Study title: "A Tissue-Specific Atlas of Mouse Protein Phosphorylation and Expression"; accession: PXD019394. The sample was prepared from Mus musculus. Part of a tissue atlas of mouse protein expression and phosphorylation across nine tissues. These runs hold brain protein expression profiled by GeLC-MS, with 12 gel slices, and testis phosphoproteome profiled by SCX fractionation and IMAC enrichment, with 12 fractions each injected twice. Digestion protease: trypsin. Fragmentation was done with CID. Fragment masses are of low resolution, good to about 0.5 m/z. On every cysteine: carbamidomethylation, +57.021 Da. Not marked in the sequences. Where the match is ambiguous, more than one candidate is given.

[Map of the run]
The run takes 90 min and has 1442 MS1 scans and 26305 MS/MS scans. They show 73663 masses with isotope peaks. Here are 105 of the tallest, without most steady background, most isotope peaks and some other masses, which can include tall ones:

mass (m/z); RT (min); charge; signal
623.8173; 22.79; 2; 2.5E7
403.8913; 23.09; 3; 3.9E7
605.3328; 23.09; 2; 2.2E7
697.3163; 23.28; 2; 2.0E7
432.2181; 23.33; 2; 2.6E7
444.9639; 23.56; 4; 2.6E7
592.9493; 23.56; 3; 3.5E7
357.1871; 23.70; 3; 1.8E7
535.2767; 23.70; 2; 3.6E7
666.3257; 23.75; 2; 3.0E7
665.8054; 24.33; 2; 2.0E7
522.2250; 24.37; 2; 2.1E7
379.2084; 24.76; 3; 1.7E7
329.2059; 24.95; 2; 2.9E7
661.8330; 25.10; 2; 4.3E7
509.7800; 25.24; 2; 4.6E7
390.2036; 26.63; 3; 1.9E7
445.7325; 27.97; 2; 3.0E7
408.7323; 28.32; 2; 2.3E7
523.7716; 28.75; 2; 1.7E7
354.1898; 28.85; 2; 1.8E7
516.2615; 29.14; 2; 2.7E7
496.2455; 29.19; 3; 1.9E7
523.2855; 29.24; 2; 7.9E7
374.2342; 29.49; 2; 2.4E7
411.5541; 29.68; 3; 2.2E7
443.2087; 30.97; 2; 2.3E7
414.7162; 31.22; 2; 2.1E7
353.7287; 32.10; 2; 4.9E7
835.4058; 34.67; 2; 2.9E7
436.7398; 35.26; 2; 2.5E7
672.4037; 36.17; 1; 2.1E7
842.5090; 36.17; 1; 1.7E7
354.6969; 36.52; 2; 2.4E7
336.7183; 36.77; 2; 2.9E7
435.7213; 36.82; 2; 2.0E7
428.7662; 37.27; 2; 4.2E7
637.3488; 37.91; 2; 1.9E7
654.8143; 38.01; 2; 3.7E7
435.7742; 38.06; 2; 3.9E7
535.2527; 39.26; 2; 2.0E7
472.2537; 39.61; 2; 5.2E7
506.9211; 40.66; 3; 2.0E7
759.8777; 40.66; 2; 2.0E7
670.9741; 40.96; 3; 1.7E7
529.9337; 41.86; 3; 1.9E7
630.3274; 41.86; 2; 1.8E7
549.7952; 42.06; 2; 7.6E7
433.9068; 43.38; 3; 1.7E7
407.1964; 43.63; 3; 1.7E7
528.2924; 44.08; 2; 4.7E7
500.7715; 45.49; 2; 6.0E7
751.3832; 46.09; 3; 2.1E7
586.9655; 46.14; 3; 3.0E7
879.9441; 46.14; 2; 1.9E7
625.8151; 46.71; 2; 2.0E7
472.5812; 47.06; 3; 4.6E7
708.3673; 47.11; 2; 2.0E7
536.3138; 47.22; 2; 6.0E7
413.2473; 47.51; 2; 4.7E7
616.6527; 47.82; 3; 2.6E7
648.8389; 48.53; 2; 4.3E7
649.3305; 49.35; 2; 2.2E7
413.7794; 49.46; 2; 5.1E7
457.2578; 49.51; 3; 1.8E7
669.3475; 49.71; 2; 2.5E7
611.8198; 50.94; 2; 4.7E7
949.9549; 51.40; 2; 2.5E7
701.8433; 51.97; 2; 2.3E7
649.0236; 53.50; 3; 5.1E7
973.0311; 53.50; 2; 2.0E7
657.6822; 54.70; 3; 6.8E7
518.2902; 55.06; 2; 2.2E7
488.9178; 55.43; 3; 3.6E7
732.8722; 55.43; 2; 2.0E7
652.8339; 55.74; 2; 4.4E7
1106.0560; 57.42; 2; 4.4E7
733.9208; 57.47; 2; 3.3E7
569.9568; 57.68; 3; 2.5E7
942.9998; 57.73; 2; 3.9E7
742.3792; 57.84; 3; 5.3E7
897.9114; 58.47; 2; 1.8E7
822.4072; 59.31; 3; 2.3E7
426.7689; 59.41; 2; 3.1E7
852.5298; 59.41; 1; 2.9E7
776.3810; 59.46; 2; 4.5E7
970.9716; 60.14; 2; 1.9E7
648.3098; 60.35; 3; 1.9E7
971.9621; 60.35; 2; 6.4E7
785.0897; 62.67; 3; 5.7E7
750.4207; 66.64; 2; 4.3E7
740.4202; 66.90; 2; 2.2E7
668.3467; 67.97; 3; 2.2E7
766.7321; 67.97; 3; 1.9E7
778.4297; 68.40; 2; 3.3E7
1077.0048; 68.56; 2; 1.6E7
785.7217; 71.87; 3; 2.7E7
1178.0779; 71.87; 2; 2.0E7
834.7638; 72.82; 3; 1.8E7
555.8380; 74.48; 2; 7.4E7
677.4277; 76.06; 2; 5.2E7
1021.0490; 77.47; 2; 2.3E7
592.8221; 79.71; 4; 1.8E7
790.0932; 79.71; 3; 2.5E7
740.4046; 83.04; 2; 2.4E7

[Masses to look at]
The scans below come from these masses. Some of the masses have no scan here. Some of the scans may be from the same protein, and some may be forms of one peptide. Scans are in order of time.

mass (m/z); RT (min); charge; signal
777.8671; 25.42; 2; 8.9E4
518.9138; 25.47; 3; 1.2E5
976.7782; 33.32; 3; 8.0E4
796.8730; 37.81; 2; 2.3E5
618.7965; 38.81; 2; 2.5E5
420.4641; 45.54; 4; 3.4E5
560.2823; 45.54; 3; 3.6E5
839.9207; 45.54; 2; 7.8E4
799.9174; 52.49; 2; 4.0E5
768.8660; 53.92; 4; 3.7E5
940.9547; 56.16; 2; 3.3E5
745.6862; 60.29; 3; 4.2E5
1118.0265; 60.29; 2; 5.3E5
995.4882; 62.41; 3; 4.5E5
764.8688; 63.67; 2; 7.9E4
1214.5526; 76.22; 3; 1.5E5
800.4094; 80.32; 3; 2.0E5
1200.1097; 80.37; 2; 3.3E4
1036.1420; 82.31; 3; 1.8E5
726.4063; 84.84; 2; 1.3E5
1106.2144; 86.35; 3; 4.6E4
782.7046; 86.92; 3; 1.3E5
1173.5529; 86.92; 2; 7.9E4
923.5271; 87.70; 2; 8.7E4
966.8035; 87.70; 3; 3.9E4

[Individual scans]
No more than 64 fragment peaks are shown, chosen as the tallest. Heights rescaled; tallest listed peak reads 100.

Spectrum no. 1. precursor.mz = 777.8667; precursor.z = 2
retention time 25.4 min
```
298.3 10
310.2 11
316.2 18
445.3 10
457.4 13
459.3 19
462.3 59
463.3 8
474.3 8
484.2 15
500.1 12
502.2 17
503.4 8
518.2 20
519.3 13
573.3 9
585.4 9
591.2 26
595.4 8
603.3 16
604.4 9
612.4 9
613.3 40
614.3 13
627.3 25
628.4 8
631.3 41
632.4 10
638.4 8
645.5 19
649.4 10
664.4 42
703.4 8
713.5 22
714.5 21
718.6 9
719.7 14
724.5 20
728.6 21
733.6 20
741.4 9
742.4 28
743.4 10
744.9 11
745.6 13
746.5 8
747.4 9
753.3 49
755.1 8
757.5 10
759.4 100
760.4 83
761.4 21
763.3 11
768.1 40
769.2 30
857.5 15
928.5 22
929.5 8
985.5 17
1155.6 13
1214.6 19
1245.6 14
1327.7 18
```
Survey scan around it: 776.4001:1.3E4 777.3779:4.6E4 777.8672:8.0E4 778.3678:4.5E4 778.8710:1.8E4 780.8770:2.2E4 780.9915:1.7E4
Candidate sequences:
#1 VQINDKDDTSEYK | 99%
From: Son of sevenless homolog 1 (Sos1, Q62245)
Ion assignments: y11²⁺ 664.4, y6 742.4, y5 627.3, b8 928.5, y12²⁺ 728.6, y10 1214.6, y11 1327.7, y8 985.5, y7 857.5, b11 1245.6, y2 310.2, y6 13C 743.4, b8 13C 929.5, y5 13C 628.4

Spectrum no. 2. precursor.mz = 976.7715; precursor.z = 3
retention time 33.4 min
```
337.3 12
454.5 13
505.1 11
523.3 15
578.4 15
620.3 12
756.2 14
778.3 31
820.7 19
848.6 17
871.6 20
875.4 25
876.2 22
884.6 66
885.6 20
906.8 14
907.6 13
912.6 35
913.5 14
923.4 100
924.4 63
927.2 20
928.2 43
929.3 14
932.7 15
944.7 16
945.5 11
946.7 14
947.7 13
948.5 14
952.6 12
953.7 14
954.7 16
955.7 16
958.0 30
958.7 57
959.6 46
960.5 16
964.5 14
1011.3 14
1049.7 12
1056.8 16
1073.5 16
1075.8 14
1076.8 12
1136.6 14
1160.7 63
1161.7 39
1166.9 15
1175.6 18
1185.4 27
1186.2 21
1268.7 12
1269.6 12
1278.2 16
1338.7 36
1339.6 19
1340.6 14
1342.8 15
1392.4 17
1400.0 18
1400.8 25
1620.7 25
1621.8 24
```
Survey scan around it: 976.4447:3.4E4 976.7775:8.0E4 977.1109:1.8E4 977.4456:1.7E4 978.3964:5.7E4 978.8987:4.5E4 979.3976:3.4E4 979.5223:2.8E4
Candidate sequences:
#1 KDEGEGAEASVGAGDHQEPGVETVGESASK selected as M+1 | 55%
#2 KDEGEGAEASVGAGDHQ[+0.9840]EPGVETVGESASK | 25%
From: A-kinase anchor protein 12 (Akap12, Q9WTQ5), if the peptide is right
Ion assignments (top candidate): b18²⁺ 884.6, y12 1160.7, y19²⁺ 928.2, y12 13C 1161.7, b28-H2O²⁺ 1338.7, y8 or y15²⁺ 778.3, y25²⁺ 1185.4, b17-H2O 1620.7, b18-H2O²⁺ or b27³⁺ 875.4, b17-H2O 13C 1621.8, b24²⁺ 1175.6, y29²⁺ 1400.0, y27²⁺ 1278.2, b11 1073.5, y22²⁺ 1056.8, y6 578.4, y28²⁺ 1342.8, b16²⁺ 756.2, b22²⁺ 1075.8, b21²⁺ 1011.3, y9²⁺ 454.5, b26²⁺ 1268.7, b20-H2O²⁺ 952.6

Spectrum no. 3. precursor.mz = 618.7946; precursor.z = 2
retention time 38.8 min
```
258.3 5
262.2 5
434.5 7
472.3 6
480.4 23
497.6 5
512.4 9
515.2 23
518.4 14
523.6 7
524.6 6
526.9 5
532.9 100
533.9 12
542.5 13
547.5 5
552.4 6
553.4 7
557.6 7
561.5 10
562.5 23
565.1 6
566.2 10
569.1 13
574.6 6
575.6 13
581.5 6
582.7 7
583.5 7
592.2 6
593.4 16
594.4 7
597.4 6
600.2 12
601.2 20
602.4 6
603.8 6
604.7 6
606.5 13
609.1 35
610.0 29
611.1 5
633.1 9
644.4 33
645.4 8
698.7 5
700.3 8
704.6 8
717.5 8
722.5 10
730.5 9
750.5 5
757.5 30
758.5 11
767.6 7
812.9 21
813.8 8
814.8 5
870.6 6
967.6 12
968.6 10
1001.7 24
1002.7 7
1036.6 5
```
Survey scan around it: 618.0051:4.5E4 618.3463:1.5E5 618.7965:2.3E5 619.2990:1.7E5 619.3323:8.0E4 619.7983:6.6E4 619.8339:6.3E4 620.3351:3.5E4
Candidate sequences:
#1 DGPPLLENAHSS | 99%
From: Son of sevenless homolog 1 (Sos1, Q62245)
Ion assignments: y10²⁺ 532.9, y6 644.4, y7 757.5, b5 480.4, y5 515.2, b6 593.4, y9 967.6, y7 13C 758.5, y11²⁺ 561.5, b7 722.5, b7-H2O 704.6, y6 13C 645.4, b6 13C 594.4, y8 870.6

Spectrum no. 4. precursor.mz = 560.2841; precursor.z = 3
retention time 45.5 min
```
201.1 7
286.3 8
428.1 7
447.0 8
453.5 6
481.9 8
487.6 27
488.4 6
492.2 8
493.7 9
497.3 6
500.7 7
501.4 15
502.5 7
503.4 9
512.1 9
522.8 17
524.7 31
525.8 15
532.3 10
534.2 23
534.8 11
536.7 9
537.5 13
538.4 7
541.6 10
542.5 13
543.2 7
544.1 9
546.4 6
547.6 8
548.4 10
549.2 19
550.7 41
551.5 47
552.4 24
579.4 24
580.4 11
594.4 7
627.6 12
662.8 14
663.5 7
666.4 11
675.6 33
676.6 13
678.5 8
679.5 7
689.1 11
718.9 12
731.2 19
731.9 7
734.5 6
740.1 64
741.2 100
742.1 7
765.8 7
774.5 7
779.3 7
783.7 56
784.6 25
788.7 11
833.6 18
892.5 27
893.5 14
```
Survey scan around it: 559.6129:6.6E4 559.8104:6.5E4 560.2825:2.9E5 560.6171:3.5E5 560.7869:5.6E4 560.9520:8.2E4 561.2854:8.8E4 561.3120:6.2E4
Candidate sequences:
#1 LSEYSHHFVSAFVR | 99%
From: Plexin-B1 (Plxnb1, Q8CJH3)
Ion assignments: y12²⁺ 740.1, y13²⁺ 783.7, b9²⁺ or y9²⁺ 550.7, y11²⁺ 675.6, y5 579.4, y13³⁺ 522.8, b8²⁺ 501.4, y12³⁺ 493.7, y6 678.5, y8²⁺ 481.9, y13-H2O²⁺ 774.5, b2 201.1

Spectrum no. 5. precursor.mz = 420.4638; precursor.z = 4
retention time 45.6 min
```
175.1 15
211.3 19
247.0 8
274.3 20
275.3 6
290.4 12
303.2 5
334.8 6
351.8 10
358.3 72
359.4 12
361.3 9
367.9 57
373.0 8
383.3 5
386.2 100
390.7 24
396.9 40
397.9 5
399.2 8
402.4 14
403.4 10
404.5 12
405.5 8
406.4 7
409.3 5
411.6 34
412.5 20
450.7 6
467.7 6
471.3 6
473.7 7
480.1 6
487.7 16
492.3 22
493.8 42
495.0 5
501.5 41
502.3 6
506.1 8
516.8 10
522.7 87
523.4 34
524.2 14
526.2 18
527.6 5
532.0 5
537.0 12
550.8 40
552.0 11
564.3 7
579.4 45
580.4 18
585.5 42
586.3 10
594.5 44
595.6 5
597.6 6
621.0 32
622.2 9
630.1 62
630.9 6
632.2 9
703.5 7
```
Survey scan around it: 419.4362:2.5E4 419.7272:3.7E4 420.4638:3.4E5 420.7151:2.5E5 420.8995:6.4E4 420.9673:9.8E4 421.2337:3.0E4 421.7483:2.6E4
The same neutral mass as scan 4, at another charge and at about the same time. The peaks in common include scan 4's b8²⁺, y5, y12³⁺ and y13³⁺.
Candidate sequences:
#1 LSEYSHHFVSAFVR | 99%
From: Plexin-B1 (Plxnb1, Q8CJH3)
Ion assignments: y13³⁺ 522.7, b11²⁺ 630.1, y5 579.4, b10²⁺ 594.5, y12³⁺ 493.8, b8²⁺ 501.5, b11-H2O²⁺ 621.0, y4 492.3, y2 274.3, y3²⁺ 211.3, y5 13C 580.4, y1 175.1, y5²⁺ 290.4, b12²⁺ 703.5

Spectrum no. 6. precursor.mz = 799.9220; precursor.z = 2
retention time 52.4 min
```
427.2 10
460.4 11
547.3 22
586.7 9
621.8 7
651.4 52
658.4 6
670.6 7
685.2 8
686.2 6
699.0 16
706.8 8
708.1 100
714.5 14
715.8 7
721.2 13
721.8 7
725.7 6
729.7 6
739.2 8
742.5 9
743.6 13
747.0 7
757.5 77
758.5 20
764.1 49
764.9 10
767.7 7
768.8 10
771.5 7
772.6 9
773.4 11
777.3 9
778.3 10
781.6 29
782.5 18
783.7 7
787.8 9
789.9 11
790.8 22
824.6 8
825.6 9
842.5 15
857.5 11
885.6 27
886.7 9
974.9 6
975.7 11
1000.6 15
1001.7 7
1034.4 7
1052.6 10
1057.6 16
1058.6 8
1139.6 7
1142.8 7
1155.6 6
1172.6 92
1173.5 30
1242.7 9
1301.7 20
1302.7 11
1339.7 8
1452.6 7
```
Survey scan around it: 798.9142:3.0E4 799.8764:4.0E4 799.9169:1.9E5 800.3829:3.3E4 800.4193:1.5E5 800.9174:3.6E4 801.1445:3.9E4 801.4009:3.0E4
Candidate sequences:
#1 IAIEN[+0.9840]GDQPLSAELK | 98%
From: Son of sevenless homolog 1 (Sos1, Q62245)
Ion assignments: y13²⁺ 708.1, y11 1172.6, y7 757.5, y12²⁺ 651.4, y11 13C 1173.5, y8 885.6, parent-H2O²⁺ 790.8, y5 547.3, y7 13C 758.5, y12 1301.7, y13-H2O²⁺ 699.0, y10 1057.6, b8 842.5, y9 1000.6, b7 714.5, y14²⁺ 743.6, y4 460.4, y12 13C 1302.7, b10 1052.6, y8 13C 886.7, b13 1339.7, y10 13C 1058.6, b8-H2O 824.6, b10-H2O 1034.4, y9 13C 1001.7, b11 1139.6, y11-NH3 1155.6

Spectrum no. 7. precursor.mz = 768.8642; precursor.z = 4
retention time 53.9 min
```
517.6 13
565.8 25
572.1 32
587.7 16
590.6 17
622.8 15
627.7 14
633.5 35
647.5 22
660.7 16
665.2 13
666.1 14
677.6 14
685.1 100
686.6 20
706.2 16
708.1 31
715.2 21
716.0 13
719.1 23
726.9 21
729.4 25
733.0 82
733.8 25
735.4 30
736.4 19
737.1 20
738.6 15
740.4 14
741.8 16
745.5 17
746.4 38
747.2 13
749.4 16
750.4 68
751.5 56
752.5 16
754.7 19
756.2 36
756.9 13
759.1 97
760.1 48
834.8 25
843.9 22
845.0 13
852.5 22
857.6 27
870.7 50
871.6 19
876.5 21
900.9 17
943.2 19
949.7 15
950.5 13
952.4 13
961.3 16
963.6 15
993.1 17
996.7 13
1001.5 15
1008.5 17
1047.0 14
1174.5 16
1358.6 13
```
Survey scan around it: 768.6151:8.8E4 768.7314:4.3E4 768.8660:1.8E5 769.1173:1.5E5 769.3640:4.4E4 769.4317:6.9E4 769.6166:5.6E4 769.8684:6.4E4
Candidate sequences:
#1 SDHGNAFFPNSPSPFTPPPPQTPSPHGTR selected as M+1 | 70%
#2 SDHGNAFFPN[+0.9840]SPSPFTPPPPQTPSPHGTR | 20%
From: Son of sevenless homolog 1 (Sos1, Q62245)
Ion assignments (top candidate): y13²⁺ 685.1, y21³⁺ 733.0, y18³⁺ 633.5, y16³⁺ 572.1, y14²⁺ 735.4, y16²⁺ 857.6, b7 729.4, y8 852.5, b8 876.5, b17²⁺ or y17²⁺ 900.9, y19²⁺ 993.1, y18²⁺ or b18²⁺ 949.7, b13 1358.6

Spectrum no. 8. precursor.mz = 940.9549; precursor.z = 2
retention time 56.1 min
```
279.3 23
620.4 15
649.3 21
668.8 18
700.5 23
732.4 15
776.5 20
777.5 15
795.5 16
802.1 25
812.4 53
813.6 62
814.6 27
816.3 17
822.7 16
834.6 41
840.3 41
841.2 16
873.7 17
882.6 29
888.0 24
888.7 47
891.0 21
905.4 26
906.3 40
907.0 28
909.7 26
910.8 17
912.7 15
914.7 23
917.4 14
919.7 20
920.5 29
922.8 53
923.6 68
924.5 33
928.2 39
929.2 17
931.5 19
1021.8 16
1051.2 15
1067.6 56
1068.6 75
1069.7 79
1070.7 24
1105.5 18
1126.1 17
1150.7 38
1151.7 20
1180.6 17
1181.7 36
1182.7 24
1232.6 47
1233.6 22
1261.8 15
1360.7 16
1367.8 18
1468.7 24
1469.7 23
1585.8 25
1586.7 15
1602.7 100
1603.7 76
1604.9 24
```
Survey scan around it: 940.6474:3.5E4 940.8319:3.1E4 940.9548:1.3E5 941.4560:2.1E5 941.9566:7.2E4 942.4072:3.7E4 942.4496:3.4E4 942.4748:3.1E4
Candidate sequences:
#1 VAEITGEIQQYQNQPY | 99%
From: Son of sevenless homolog 1 (Sos1, Q62245) (or a close relative)
Ion assignments: b14 1602.7, b10 1069.7, b14 13C 1603.7, y8 1068.6, b9-H2O 923.6, b8 813.6, y6 812.4, b11 1232.6, y9 1181.7, b9-H2O 13C 924.5, b8 13C 814.6, b14-NH3 1585.8, y9 13C 1182.7, y12 1468.7, b10 13C 1070.7, y2 279.3, y12 13C 1469.7, b7 700.5, b11 13C 1233.6, y5 649.3, y11 1367.8, b12 1360.7, b8-H2O or y6-NH3 795.5, b14-NH3 13C 1586.7

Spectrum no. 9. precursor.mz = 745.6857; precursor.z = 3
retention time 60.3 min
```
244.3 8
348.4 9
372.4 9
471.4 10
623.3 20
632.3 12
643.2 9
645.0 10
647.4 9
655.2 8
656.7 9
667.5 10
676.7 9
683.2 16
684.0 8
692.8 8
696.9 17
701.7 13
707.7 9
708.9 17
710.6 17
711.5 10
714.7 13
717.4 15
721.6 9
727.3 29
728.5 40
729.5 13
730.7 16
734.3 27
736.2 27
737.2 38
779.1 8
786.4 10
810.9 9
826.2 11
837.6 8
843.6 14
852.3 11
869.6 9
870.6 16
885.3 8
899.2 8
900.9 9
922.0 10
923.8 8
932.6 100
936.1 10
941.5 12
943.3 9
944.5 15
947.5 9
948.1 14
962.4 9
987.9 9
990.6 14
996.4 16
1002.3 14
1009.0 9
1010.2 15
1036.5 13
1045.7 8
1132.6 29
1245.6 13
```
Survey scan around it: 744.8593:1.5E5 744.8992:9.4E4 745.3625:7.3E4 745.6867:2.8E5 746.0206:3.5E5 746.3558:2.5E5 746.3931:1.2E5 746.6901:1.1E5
Candidate sequences:
#1 FAEPDSEENILFEENVQPK | 99%
From: Son of sevenless homolog 1 (Sos1, Q62245)
Ion assignments: b16²⁺ 932.6, b10 1132.6, b12²⁺ 696.9, y12²⁺ 730.7, y16²⁺ 944.5, y7 843.6, y8 990.6, y6 714.7, b11 1245.6, b14²⁺ 826.2, y4 471.4, b6 647.4, y3 372.4, b3 348.4, y17²⁺ 1009.0, b16-H2O²⁺ 923.8, y2 244.3

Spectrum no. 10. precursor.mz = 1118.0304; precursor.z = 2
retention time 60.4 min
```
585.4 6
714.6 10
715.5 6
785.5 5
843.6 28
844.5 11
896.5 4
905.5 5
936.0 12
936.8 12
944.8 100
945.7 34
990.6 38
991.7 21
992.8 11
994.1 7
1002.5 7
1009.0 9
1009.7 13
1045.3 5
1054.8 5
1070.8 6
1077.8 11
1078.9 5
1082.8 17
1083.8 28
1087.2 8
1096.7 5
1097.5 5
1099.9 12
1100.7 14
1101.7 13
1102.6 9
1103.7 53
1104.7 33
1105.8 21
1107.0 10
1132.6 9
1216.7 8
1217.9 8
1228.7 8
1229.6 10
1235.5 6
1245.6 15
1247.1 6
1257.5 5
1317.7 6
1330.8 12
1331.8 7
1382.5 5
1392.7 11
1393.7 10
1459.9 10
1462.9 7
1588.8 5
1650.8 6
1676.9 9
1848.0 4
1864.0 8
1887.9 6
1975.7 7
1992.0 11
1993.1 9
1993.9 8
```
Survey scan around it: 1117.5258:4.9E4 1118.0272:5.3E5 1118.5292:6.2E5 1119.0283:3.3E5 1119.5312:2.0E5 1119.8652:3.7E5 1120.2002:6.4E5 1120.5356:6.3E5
Same neutral mass as scan 9, in a different charge state and at about the same time. Recurring here: that scan's b10, b11, y6, y7, y8, y16²⁺ and y17²⁺.
Candidate sequences:
#1 FAEPDSEENILFEENVQPK | 99%
From: Son of sevenless homolog 1 (Sos1, Q62245)
Ion assignments: y16²⁺ 944.8, y9 1103.7, y8 990.6, y9 13C 1104.7, y7 843.6, y8 13C 991.7, b11 1245.6, y11 1330.8, b17 1992.0, y7 13C 844.5, b12 1392.7, y6 714.6, b12 13C 1393.7, y12 1459.9, y17²⁺ 1009.0, b17 13C 1993.1, b10 1132.6, b11-NH3 1228.7, y10 1216.7, b16 1864.0, b9-NH3 1002.5, y11 13C 1331.8, y5 585.4, y16 1887.9, b14 1650.8, y13 1588.8, b8 905.5

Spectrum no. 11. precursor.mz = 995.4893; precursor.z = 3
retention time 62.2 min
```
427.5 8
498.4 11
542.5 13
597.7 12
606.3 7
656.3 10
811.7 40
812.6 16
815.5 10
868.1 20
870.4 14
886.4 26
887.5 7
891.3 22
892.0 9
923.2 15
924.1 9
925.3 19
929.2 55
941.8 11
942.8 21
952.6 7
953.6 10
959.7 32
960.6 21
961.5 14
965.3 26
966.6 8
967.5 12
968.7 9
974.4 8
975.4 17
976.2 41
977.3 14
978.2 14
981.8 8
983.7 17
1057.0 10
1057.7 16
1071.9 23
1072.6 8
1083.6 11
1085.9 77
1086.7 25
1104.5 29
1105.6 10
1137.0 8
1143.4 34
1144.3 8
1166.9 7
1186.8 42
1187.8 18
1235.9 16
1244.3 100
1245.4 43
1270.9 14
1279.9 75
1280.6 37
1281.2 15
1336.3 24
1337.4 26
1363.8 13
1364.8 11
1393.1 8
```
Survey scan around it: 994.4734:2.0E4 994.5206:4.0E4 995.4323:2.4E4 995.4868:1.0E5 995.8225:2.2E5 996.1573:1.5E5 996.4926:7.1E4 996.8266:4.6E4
Candidate sequences:
#1 SLLLADSN[+0.9840]GYTNLPDVVQPSHSPTENSK | 85%
#2 SLLLADSNGYTN[+0.9840]LPDVVQPSHSPTENSK | 5%
From: Misshapen-like kinase 1 (Mink1, Q9JM52)
Ion assignments (top candidate): y23²⁺ 1244.3, y20²⁺ 1085.9, y24²⁺ 1279.9, y26³⁺ 929.2, y22²⁺ 1186.8, y15²⁺ 811.7, y21²⁺ 1143.4, y25²⁺ 1336.3, y25³⁺ 891.3, y16²⁺ 868.1, y17²⁺ 925.3, y18²⁺ 975.4, y10²⁺ 542.5, b13 1363.8, b13 13C 1364.8, y10 1083.6, b5 498.4, y19²⁺ 1057.0, b8 815.5, y26²⁺ 1393.1, y11²⁺ 606.3

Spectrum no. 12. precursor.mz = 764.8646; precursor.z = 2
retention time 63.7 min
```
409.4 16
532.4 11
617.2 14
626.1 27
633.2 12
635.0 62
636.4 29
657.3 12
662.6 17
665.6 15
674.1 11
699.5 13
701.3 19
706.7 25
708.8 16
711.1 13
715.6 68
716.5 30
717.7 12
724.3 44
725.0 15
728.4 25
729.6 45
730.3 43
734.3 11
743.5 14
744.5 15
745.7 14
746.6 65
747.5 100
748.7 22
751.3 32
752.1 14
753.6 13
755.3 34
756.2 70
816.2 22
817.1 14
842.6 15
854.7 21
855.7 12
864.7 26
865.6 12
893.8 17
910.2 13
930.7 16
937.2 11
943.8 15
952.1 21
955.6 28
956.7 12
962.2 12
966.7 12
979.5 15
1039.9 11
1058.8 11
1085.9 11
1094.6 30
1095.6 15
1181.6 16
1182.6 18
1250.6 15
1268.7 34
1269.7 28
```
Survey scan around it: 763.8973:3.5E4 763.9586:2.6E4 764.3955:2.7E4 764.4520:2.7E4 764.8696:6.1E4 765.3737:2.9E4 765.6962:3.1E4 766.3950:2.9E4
Candidate sequences:
#1 LFSSN[+0.9840]DVENIFSR | 98%
From: Son of sevenless homolog 1 (Sos1, Q62245)
Ion assignments: parent-H2O²⁺ 756.2, y11²⁺ 635.0, y11 1268.7, y9 1094.6, y5 636.4, y11 13C 1269.7, y3 409.4, y10 1181.6, y8 979.5, b11-NH3 or y11-H2O 1250.6, y9 13C 1095.6, b5-H2O 532.4

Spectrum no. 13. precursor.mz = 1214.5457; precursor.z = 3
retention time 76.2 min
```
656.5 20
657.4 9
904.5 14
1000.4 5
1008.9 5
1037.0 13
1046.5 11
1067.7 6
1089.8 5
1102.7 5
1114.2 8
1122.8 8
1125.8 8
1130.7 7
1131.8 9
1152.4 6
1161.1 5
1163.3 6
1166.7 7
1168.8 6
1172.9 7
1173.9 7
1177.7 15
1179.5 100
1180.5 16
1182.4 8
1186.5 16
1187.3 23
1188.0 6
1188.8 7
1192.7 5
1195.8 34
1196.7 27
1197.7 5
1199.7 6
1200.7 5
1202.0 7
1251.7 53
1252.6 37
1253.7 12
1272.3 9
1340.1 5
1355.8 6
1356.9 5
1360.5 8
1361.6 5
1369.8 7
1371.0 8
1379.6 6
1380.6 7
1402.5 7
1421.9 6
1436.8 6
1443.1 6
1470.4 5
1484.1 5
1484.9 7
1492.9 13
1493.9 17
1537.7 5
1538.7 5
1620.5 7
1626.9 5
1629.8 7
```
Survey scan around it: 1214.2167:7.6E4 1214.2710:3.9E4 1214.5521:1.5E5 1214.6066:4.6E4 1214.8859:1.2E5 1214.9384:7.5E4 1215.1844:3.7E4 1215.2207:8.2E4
Candidate sequences:
#1 SDGDTDSVSTMVVHDVEEISGTQPSYGGGTMVVQR selected as M+1 | 45%
#2 SDGDTDSVSTMVVHDVEEISGTQ[+0.9840]PSYGGGTMVVQR | 10%
From: Misshapen-like kinase 1 (Mink1, Q9JM52), if the peptide is right
Ion assignments (top candidate): y34-H2O³⁺ 1179.5, y12 1251.7, y12 13C 1252.6, b23²⁺ 1195.8, b23-H2O²⁺ 1186.5, y9 904.5, b22²⁺ 1131.8, b22-H2O²⁺ 1122.8, b32²⁺ 1620.5, y13 1379.6, y10 1067.7, y15 1537.7, y15 13C 1538.7

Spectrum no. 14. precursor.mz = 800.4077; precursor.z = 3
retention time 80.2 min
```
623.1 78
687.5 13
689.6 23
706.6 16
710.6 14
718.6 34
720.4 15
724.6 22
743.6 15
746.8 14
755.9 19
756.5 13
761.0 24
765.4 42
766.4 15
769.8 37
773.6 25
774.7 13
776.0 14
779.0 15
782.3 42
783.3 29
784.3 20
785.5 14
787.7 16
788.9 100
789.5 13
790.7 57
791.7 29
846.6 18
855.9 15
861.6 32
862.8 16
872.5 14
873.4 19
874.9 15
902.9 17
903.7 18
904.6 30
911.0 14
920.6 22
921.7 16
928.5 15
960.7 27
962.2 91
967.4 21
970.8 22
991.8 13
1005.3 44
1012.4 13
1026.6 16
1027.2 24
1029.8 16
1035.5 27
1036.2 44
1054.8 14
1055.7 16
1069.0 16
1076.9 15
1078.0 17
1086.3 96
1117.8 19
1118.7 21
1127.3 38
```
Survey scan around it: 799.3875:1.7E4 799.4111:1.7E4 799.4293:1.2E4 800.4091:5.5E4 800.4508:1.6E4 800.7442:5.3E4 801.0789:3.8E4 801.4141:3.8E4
Candidate sequences:
#1 DLTFDGTFEHLYVATQTTLVK | 99%
From: Plexin-B1 (Plxnb1, Q8CJH3)
Ion assignments: y19²⁺ 1086.3, y17²⁺ 962.2, y7 790.7, b20²⁺ 1127.3, b13²⁺ 769.8, y8 861.6, y16²⁺ 904.6, y7 13C 791.7, y9 960.7, y6 689.6, b17²⁺ 970.8, b9 1026.6, y8 13C 862.8, b12²⁺ 720.4, y12²⁺ 687.5

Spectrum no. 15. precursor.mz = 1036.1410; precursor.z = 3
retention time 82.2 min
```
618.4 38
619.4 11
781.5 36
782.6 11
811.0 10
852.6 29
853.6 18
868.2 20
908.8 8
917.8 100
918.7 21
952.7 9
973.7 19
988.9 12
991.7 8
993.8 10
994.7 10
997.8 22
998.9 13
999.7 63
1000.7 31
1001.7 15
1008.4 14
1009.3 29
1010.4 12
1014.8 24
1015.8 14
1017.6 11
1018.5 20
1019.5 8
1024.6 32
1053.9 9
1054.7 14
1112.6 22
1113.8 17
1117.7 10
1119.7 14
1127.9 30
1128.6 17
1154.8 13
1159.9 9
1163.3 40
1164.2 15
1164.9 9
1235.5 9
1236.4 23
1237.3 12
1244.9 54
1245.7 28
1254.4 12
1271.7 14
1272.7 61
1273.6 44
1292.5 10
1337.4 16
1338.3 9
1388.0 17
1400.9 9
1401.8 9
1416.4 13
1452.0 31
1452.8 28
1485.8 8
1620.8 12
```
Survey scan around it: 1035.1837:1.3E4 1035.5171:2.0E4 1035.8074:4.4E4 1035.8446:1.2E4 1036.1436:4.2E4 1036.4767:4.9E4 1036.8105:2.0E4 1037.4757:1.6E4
Candidate sequences:
#1 DIGEEMLQHAFEGYNVCIFAYGQTGAGK selected as M+1 | 90%
From: Kinesin-like protein KIF1A (Kif1a, P33173)
Ion assignments: b16²⁺ or y17²⁺ 917.8, y10 999.7, y12 1272.7, b21²⁺ 1244.9, y12 13C 1273.6, b20²⁺ 1163.3, y7 618.4, y8 781.5, b26²⁺ 1452.0, y10 13C 1000.7, b19²⁺ 1127.9, y9 852.6, b17²⁺ or y27³⁺ 997.8, y11 1112.6, b15²⁺ 868.2, y11 13C 1113.8, b24²⁺ 1388.0, b23²⁺ or y24-H2O²⁺ 1337.4, b11 1271.7, b25²⁺ 1416.4, b14 1620.8, y8 13C 782.6, y7 13C 619.4, b14²⁺ 811.0, y21²⁺ 1159.9, y18²⁺ 991.7, y14 1485.8

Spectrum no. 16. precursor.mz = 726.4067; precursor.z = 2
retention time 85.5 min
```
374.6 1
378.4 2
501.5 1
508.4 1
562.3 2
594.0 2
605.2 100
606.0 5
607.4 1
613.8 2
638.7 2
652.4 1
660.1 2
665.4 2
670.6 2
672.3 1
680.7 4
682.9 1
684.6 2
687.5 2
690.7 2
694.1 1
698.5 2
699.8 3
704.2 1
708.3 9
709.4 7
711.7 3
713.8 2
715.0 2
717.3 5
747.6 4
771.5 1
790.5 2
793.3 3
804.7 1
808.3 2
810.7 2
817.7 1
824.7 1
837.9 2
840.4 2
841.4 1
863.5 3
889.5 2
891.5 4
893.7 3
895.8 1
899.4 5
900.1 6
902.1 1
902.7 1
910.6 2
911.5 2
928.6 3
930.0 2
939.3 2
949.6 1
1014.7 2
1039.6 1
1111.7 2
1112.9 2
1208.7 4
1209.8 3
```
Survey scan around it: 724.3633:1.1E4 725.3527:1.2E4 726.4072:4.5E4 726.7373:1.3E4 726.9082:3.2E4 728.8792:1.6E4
Candidate sequences:
#1 GWPPLAWLVIDGK | 70%
From: Disco-interacting protein 2 homolog A (Dip2a, Q8BWT5), if the peptide is right
Ion assignments: y11²⁺ 605.2, y11 1208.7, y11 13C 1209.8, y9 1014.7, y10 1111.7, y10 13C 1112.9

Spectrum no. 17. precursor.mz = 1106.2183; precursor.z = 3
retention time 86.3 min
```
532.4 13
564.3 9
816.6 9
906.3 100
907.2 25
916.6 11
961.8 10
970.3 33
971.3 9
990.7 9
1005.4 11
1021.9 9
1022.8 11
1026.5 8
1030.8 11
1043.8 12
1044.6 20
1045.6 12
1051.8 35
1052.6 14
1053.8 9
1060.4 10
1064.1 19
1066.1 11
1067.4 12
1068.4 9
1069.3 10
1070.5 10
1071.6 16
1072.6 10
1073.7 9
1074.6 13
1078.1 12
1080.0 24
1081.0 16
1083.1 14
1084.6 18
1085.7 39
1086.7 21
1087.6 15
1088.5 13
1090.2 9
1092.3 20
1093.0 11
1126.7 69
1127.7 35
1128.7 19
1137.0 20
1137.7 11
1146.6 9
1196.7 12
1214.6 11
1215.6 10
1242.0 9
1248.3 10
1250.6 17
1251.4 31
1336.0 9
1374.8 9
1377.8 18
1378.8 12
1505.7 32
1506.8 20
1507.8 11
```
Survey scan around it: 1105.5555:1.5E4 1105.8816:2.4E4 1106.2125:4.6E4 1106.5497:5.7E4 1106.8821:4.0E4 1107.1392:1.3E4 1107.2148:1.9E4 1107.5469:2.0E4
Candidate sequences:
#1 SSFTM[+15.9949]FVDLGIYQPGGSGDTIPITALVGGEGGR selected as M+1 | 90%
From: Misshapen-like kinase 1 (Mink1, Q9JM52)
Ion assignments: y20²⁺ 906.3, y12 1126.7, y22²⁺ 1051.8, y12 13C 1127.7, y21²⁺ 970.3, b13 1505.7, b24²⁺ 1251.4, b9 1044.6, b13 13C 1506.8, y24²⁺ 1137.0, b12 1377.8, y6 532.4, b12 13C 1378.8, b11-H2O 1196.7, b9 13C 1045.6, y10 916.6, b11 1214.6, b11 13C 1215.6, b7 816.6, b9-H2O 1026.5

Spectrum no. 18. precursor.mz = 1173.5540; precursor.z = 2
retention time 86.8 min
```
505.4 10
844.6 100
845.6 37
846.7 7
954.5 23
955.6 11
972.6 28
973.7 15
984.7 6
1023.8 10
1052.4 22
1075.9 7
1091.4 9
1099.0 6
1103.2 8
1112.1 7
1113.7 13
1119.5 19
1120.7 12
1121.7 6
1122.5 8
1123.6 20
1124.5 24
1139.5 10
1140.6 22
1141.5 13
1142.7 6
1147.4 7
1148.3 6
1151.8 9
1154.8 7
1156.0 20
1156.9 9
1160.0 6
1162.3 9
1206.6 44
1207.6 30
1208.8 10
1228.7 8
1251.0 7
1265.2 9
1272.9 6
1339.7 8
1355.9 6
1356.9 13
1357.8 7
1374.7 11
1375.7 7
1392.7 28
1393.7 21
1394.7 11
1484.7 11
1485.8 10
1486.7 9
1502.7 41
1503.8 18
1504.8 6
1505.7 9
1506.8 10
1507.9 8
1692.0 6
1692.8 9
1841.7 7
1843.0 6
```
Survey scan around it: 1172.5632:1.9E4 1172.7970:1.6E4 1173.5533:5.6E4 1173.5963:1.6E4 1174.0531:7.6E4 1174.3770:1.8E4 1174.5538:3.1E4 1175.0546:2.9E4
Candidate sequences:
#1 DQGPEQWLWSFQPELGCLR | 99%
From: Plexin-B1 (Plxnb1, Q8CJH3)
Ion assignments: y7 844.6, y10 1206.6, b12 1502.7, y7 13C 845.6, y10 13C 1207.6, y11 1392.7, y8 972.6, b8 954.5, b9 1140.6, y11 13C 1393.7, b9-NH3 1123.6, y9 1119.5, b12 13C 1503.8, y8 13C 973.7, b9 13C 1141.5, y9 13C 1120.7, b11 1374.7, b12-H2O 1484.7, b8 13C 955.6, b12-H2O 13C 1485.8, y12 13C 1506.8, y16²⁺ 1023.8, y4 505.4, y12 1505.7, b9-H2O 1122.5, y13 1692.0

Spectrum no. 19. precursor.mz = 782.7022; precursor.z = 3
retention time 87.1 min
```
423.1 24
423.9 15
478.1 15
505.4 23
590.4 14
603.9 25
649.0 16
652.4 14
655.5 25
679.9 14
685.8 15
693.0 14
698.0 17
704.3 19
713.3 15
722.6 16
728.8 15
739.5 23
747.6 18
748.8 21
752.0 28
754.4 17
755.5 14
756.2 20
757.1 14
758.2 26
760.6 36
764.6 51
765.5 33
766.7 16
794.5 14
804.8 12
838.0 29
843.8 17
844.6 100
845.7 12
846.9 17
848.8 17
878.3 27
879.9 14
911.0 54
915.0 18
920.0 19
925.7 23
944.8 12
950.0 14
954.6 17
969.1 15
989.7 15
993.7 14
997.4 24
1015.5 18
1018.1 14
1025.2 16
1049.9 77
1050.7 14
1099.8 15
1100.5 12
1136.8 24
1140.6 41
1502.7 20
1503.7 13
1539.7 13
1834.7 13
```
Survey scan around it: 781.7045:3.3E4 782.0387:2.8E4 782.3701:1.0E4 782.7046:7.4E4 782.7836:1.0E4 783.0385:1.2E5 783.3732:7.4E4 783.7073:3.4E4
Same neutral mass as scan 18, at another charge and at about the same time. The peaks in common include scan 18's b9, b12, y4 and y7.
Candidate sequences:
#1 DQGPEQWLWSFQPELGCLR | 90%
From: Plexin-B1 (Plxnb1, Q8CJH3)
Ion assignments: y7 844.6, b9 1140.6, b12²⁺ 752.0, y10²⁺ 603.9, b6 655.5, y7²⁺ 423.1, y4 505.4, b12 1502.7, y6 747.6, y13²⁺ 846.9, b8 or y8-H2O 954.6, b16²⁺ 950.0, b12 13C 1503.7, y7 13C 845.7

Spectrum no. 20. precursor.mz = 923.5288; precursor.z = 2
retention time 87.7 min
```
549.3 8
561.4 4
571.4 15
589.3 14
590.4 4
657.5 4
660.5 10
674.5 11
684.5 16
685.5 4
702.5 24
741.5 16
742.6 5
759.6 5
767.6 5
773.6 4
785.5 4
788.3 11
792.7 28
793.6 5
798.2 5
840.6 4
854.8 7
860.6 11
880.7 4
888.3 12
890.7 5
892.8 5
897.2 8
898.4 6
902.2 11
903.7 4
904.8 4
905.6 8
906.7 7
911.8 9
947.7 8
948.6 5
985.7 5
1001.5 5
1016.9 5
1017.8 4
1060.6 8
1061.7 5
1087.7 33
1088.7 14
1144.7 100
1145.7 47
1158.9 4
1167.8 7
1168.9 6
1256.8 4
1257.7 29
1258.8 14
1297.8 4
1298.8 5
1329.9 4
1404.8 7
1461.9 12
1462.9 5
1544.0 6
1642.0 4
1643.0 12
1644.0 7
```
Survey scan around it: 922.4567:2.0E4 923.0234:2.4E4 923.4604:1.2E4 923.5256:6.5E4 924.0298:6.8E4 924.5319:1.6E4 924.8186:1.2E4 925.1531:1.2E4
Candidate sequences:
#1 TGLLGFIGPDNLVFVVGK | 99%
From: Disco-interacting protein 2 homolog A (Dip2a, Q8BWT5)
Ion assignments: y11 1144.7, y11 13C 1145.7, y10 1087.7, y12 1257.7, b7 702.5, b7-H2O 684.5, b8-H2O 741.5, b6-H2O 571.4, b6 589.3, y12 13C 1258.8, y10 13C 1088.7, b16 1643.0, y14 1461.9, a7 674.5, y15²⁺ 788.3, y5 549.3, b16 13C 1644.0, y13 1404.8, b15 1544.0, y14 13C 1462.9, b8-H2O 13C 742.6, a6 561.4, b13 1297.8, b6 13C 590.4

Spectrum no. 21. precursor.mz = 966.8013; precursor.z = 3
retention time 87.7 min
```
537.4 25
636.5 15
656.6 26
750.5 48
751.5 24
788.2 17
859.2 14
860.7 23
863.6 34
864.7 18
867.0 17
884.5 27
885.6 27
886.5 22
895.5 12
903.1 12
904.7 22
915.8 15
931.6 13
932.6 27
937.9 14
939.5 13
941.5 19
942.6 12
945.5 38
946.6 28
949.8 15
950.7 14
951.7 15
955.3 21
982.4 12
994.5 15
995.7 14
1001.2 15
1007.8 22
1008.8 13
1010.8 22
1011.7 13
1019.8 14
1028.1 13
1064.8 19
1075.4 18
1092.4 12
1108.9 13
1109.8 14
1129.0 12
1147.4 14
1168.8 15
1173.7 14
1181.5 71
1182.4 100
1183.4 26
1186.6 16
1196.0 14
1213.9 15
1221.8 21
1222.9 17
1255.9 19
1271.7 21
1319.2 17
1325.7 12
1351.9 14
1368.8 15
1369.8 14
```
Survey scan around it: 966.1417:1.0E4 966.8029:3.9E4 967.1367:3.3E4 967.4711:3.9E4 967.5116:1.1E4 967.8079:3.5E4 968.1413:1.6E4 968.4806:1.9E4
Candidate sequences:
#1 MLIVADGANPWSISSCDAFLNVFQSR | 90%
From: Disco-interacting protein 2 homolog A (Dip2a, Q8BWT5)
Ion assignments: b22²⁺ 1181.5, y6 750.5, y7 863.6, y4 537.4, y6 13C 751.5, y8 1010.8, y17²⁺ 1007.8, y22²⁺ 1221.8, y18²⁺ 1064.8, y7 13C 864.7, y5 636.5, b13 1368.8, b13 13C 1369.8, y8 13C 1011.7

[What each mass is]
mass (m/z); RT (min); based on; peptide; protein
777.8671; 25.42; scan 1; VQINDKDDTSEYK; Sos1
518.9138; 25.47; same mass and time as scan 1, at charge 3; VQINDKDDTSEYK; Sos1
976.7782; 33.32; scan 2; KDEGEGAEASVGAGDHQEPGVETVGESASK selected as M+1 (uncertain); Akap12, if the peptide is right
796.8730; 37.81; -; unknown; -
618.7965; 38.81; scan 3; DGPPLLENAHSS; Sos1
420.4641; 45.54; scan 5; LSEYSHHFVSAFVR; Plxnb1
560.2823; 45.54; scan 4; LSEYSHHFVSAFVR; Plxnb1
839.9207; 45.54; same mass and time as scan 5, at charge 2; LSEYSHHFVSAFVR; Plxnb1
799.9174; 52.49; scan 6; IAIEN[+0.9840]GDQPLSAELK; Sos1
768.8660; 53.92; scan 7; SDHGNAFFPNSPSPFTPPPPQTPSPHGTR selected as M+1 (uncertain); Sos1
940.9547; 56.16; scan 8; VAEITGEIQQYQNQPY; Sos1 (or a close relative)
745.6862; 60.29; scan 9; FAEPDSEENILFEENVQPK; Sos1
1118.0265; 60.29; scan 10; FAEPDSEENILFEENVQPK; Sos1
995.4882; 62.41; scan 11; SLLLADSN[+0.9840]GYTNLPDVVQPSHSPTENSK (site uncertain); Mink1
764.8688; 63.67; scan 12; LFSSN[+0.9840]DVENIFSR; Sos1
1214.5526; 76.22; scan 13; SDGDTDSVSTMVVHDVEEISGTQPSYGGGTMVVQR selected as M+1 (only a guess); Mink1, if the peptide is right
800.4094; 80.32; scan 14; DLTFDGTFEHLYVATQTTLVK; Plxnb1
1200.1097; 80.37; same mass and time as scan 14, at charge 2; DLTFDGTFEHLYVATQTTLVK; Plxnb1
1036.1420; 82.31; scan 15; DIGEEMLQHAFEGYNVCIFAYGQTGAGK selected as M+1; Kif1a
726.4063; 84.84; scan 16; GWPPLAWLVIDGK (uncertain); Dip2a, if the peptide is right
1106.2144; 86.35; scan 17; SSFTM[+15.9949]FVDLGIYQPGGSGDTIPITALVGGEGGR selected as M+1; Mink1
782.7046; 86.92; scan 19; DQGPEQWLWSFQPELGCLR; Plxnb1
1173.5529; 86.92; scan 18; DQGPEQWLWSFQPELGCLR; Plxnb1
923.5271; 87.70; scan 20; TGLLGFIGPDNLVFVVGK; Dip2a
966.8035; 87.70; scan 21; MLIVADGANPWSISSCDAFLNVFQSR; Dip2a

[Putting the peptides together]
- Scans 1, 3, 6, 7, 8, 9, 10 and 12: 7 peptides of Son of sevenless homolog 1 (Sos1, Q62245). These scans cover residues 236-248, 499-511, 577-595, 661-675, 964-979, 1228-1256 and 1308-1319 of its 1319 residues. 1 of the peptides could also come from a close relative.
- Scans 4, 5, 14, 18 and 19: 3 peptides of Plexin-B1 (Plxnb1, Q8CJH3). These scans cover residues 211-224, 456-476 and 517-535 of its 2119 residues.
- Scans 11 and 17: 2 peptides of Misshapen-like kinase 1 (Mink1, Q9JM52). These scans cover residues 873-900 and 925-957 of its 1308 residues. Scan 13 may belong here too.
- Scans 20 and 21: 2 peptides of Disco-interacting protein 2 homolog A (Dip2a, Q8BWT5). These scans cover residues 583-608 and 742-759 of its 1523 residues. Scan 16 may belong here too.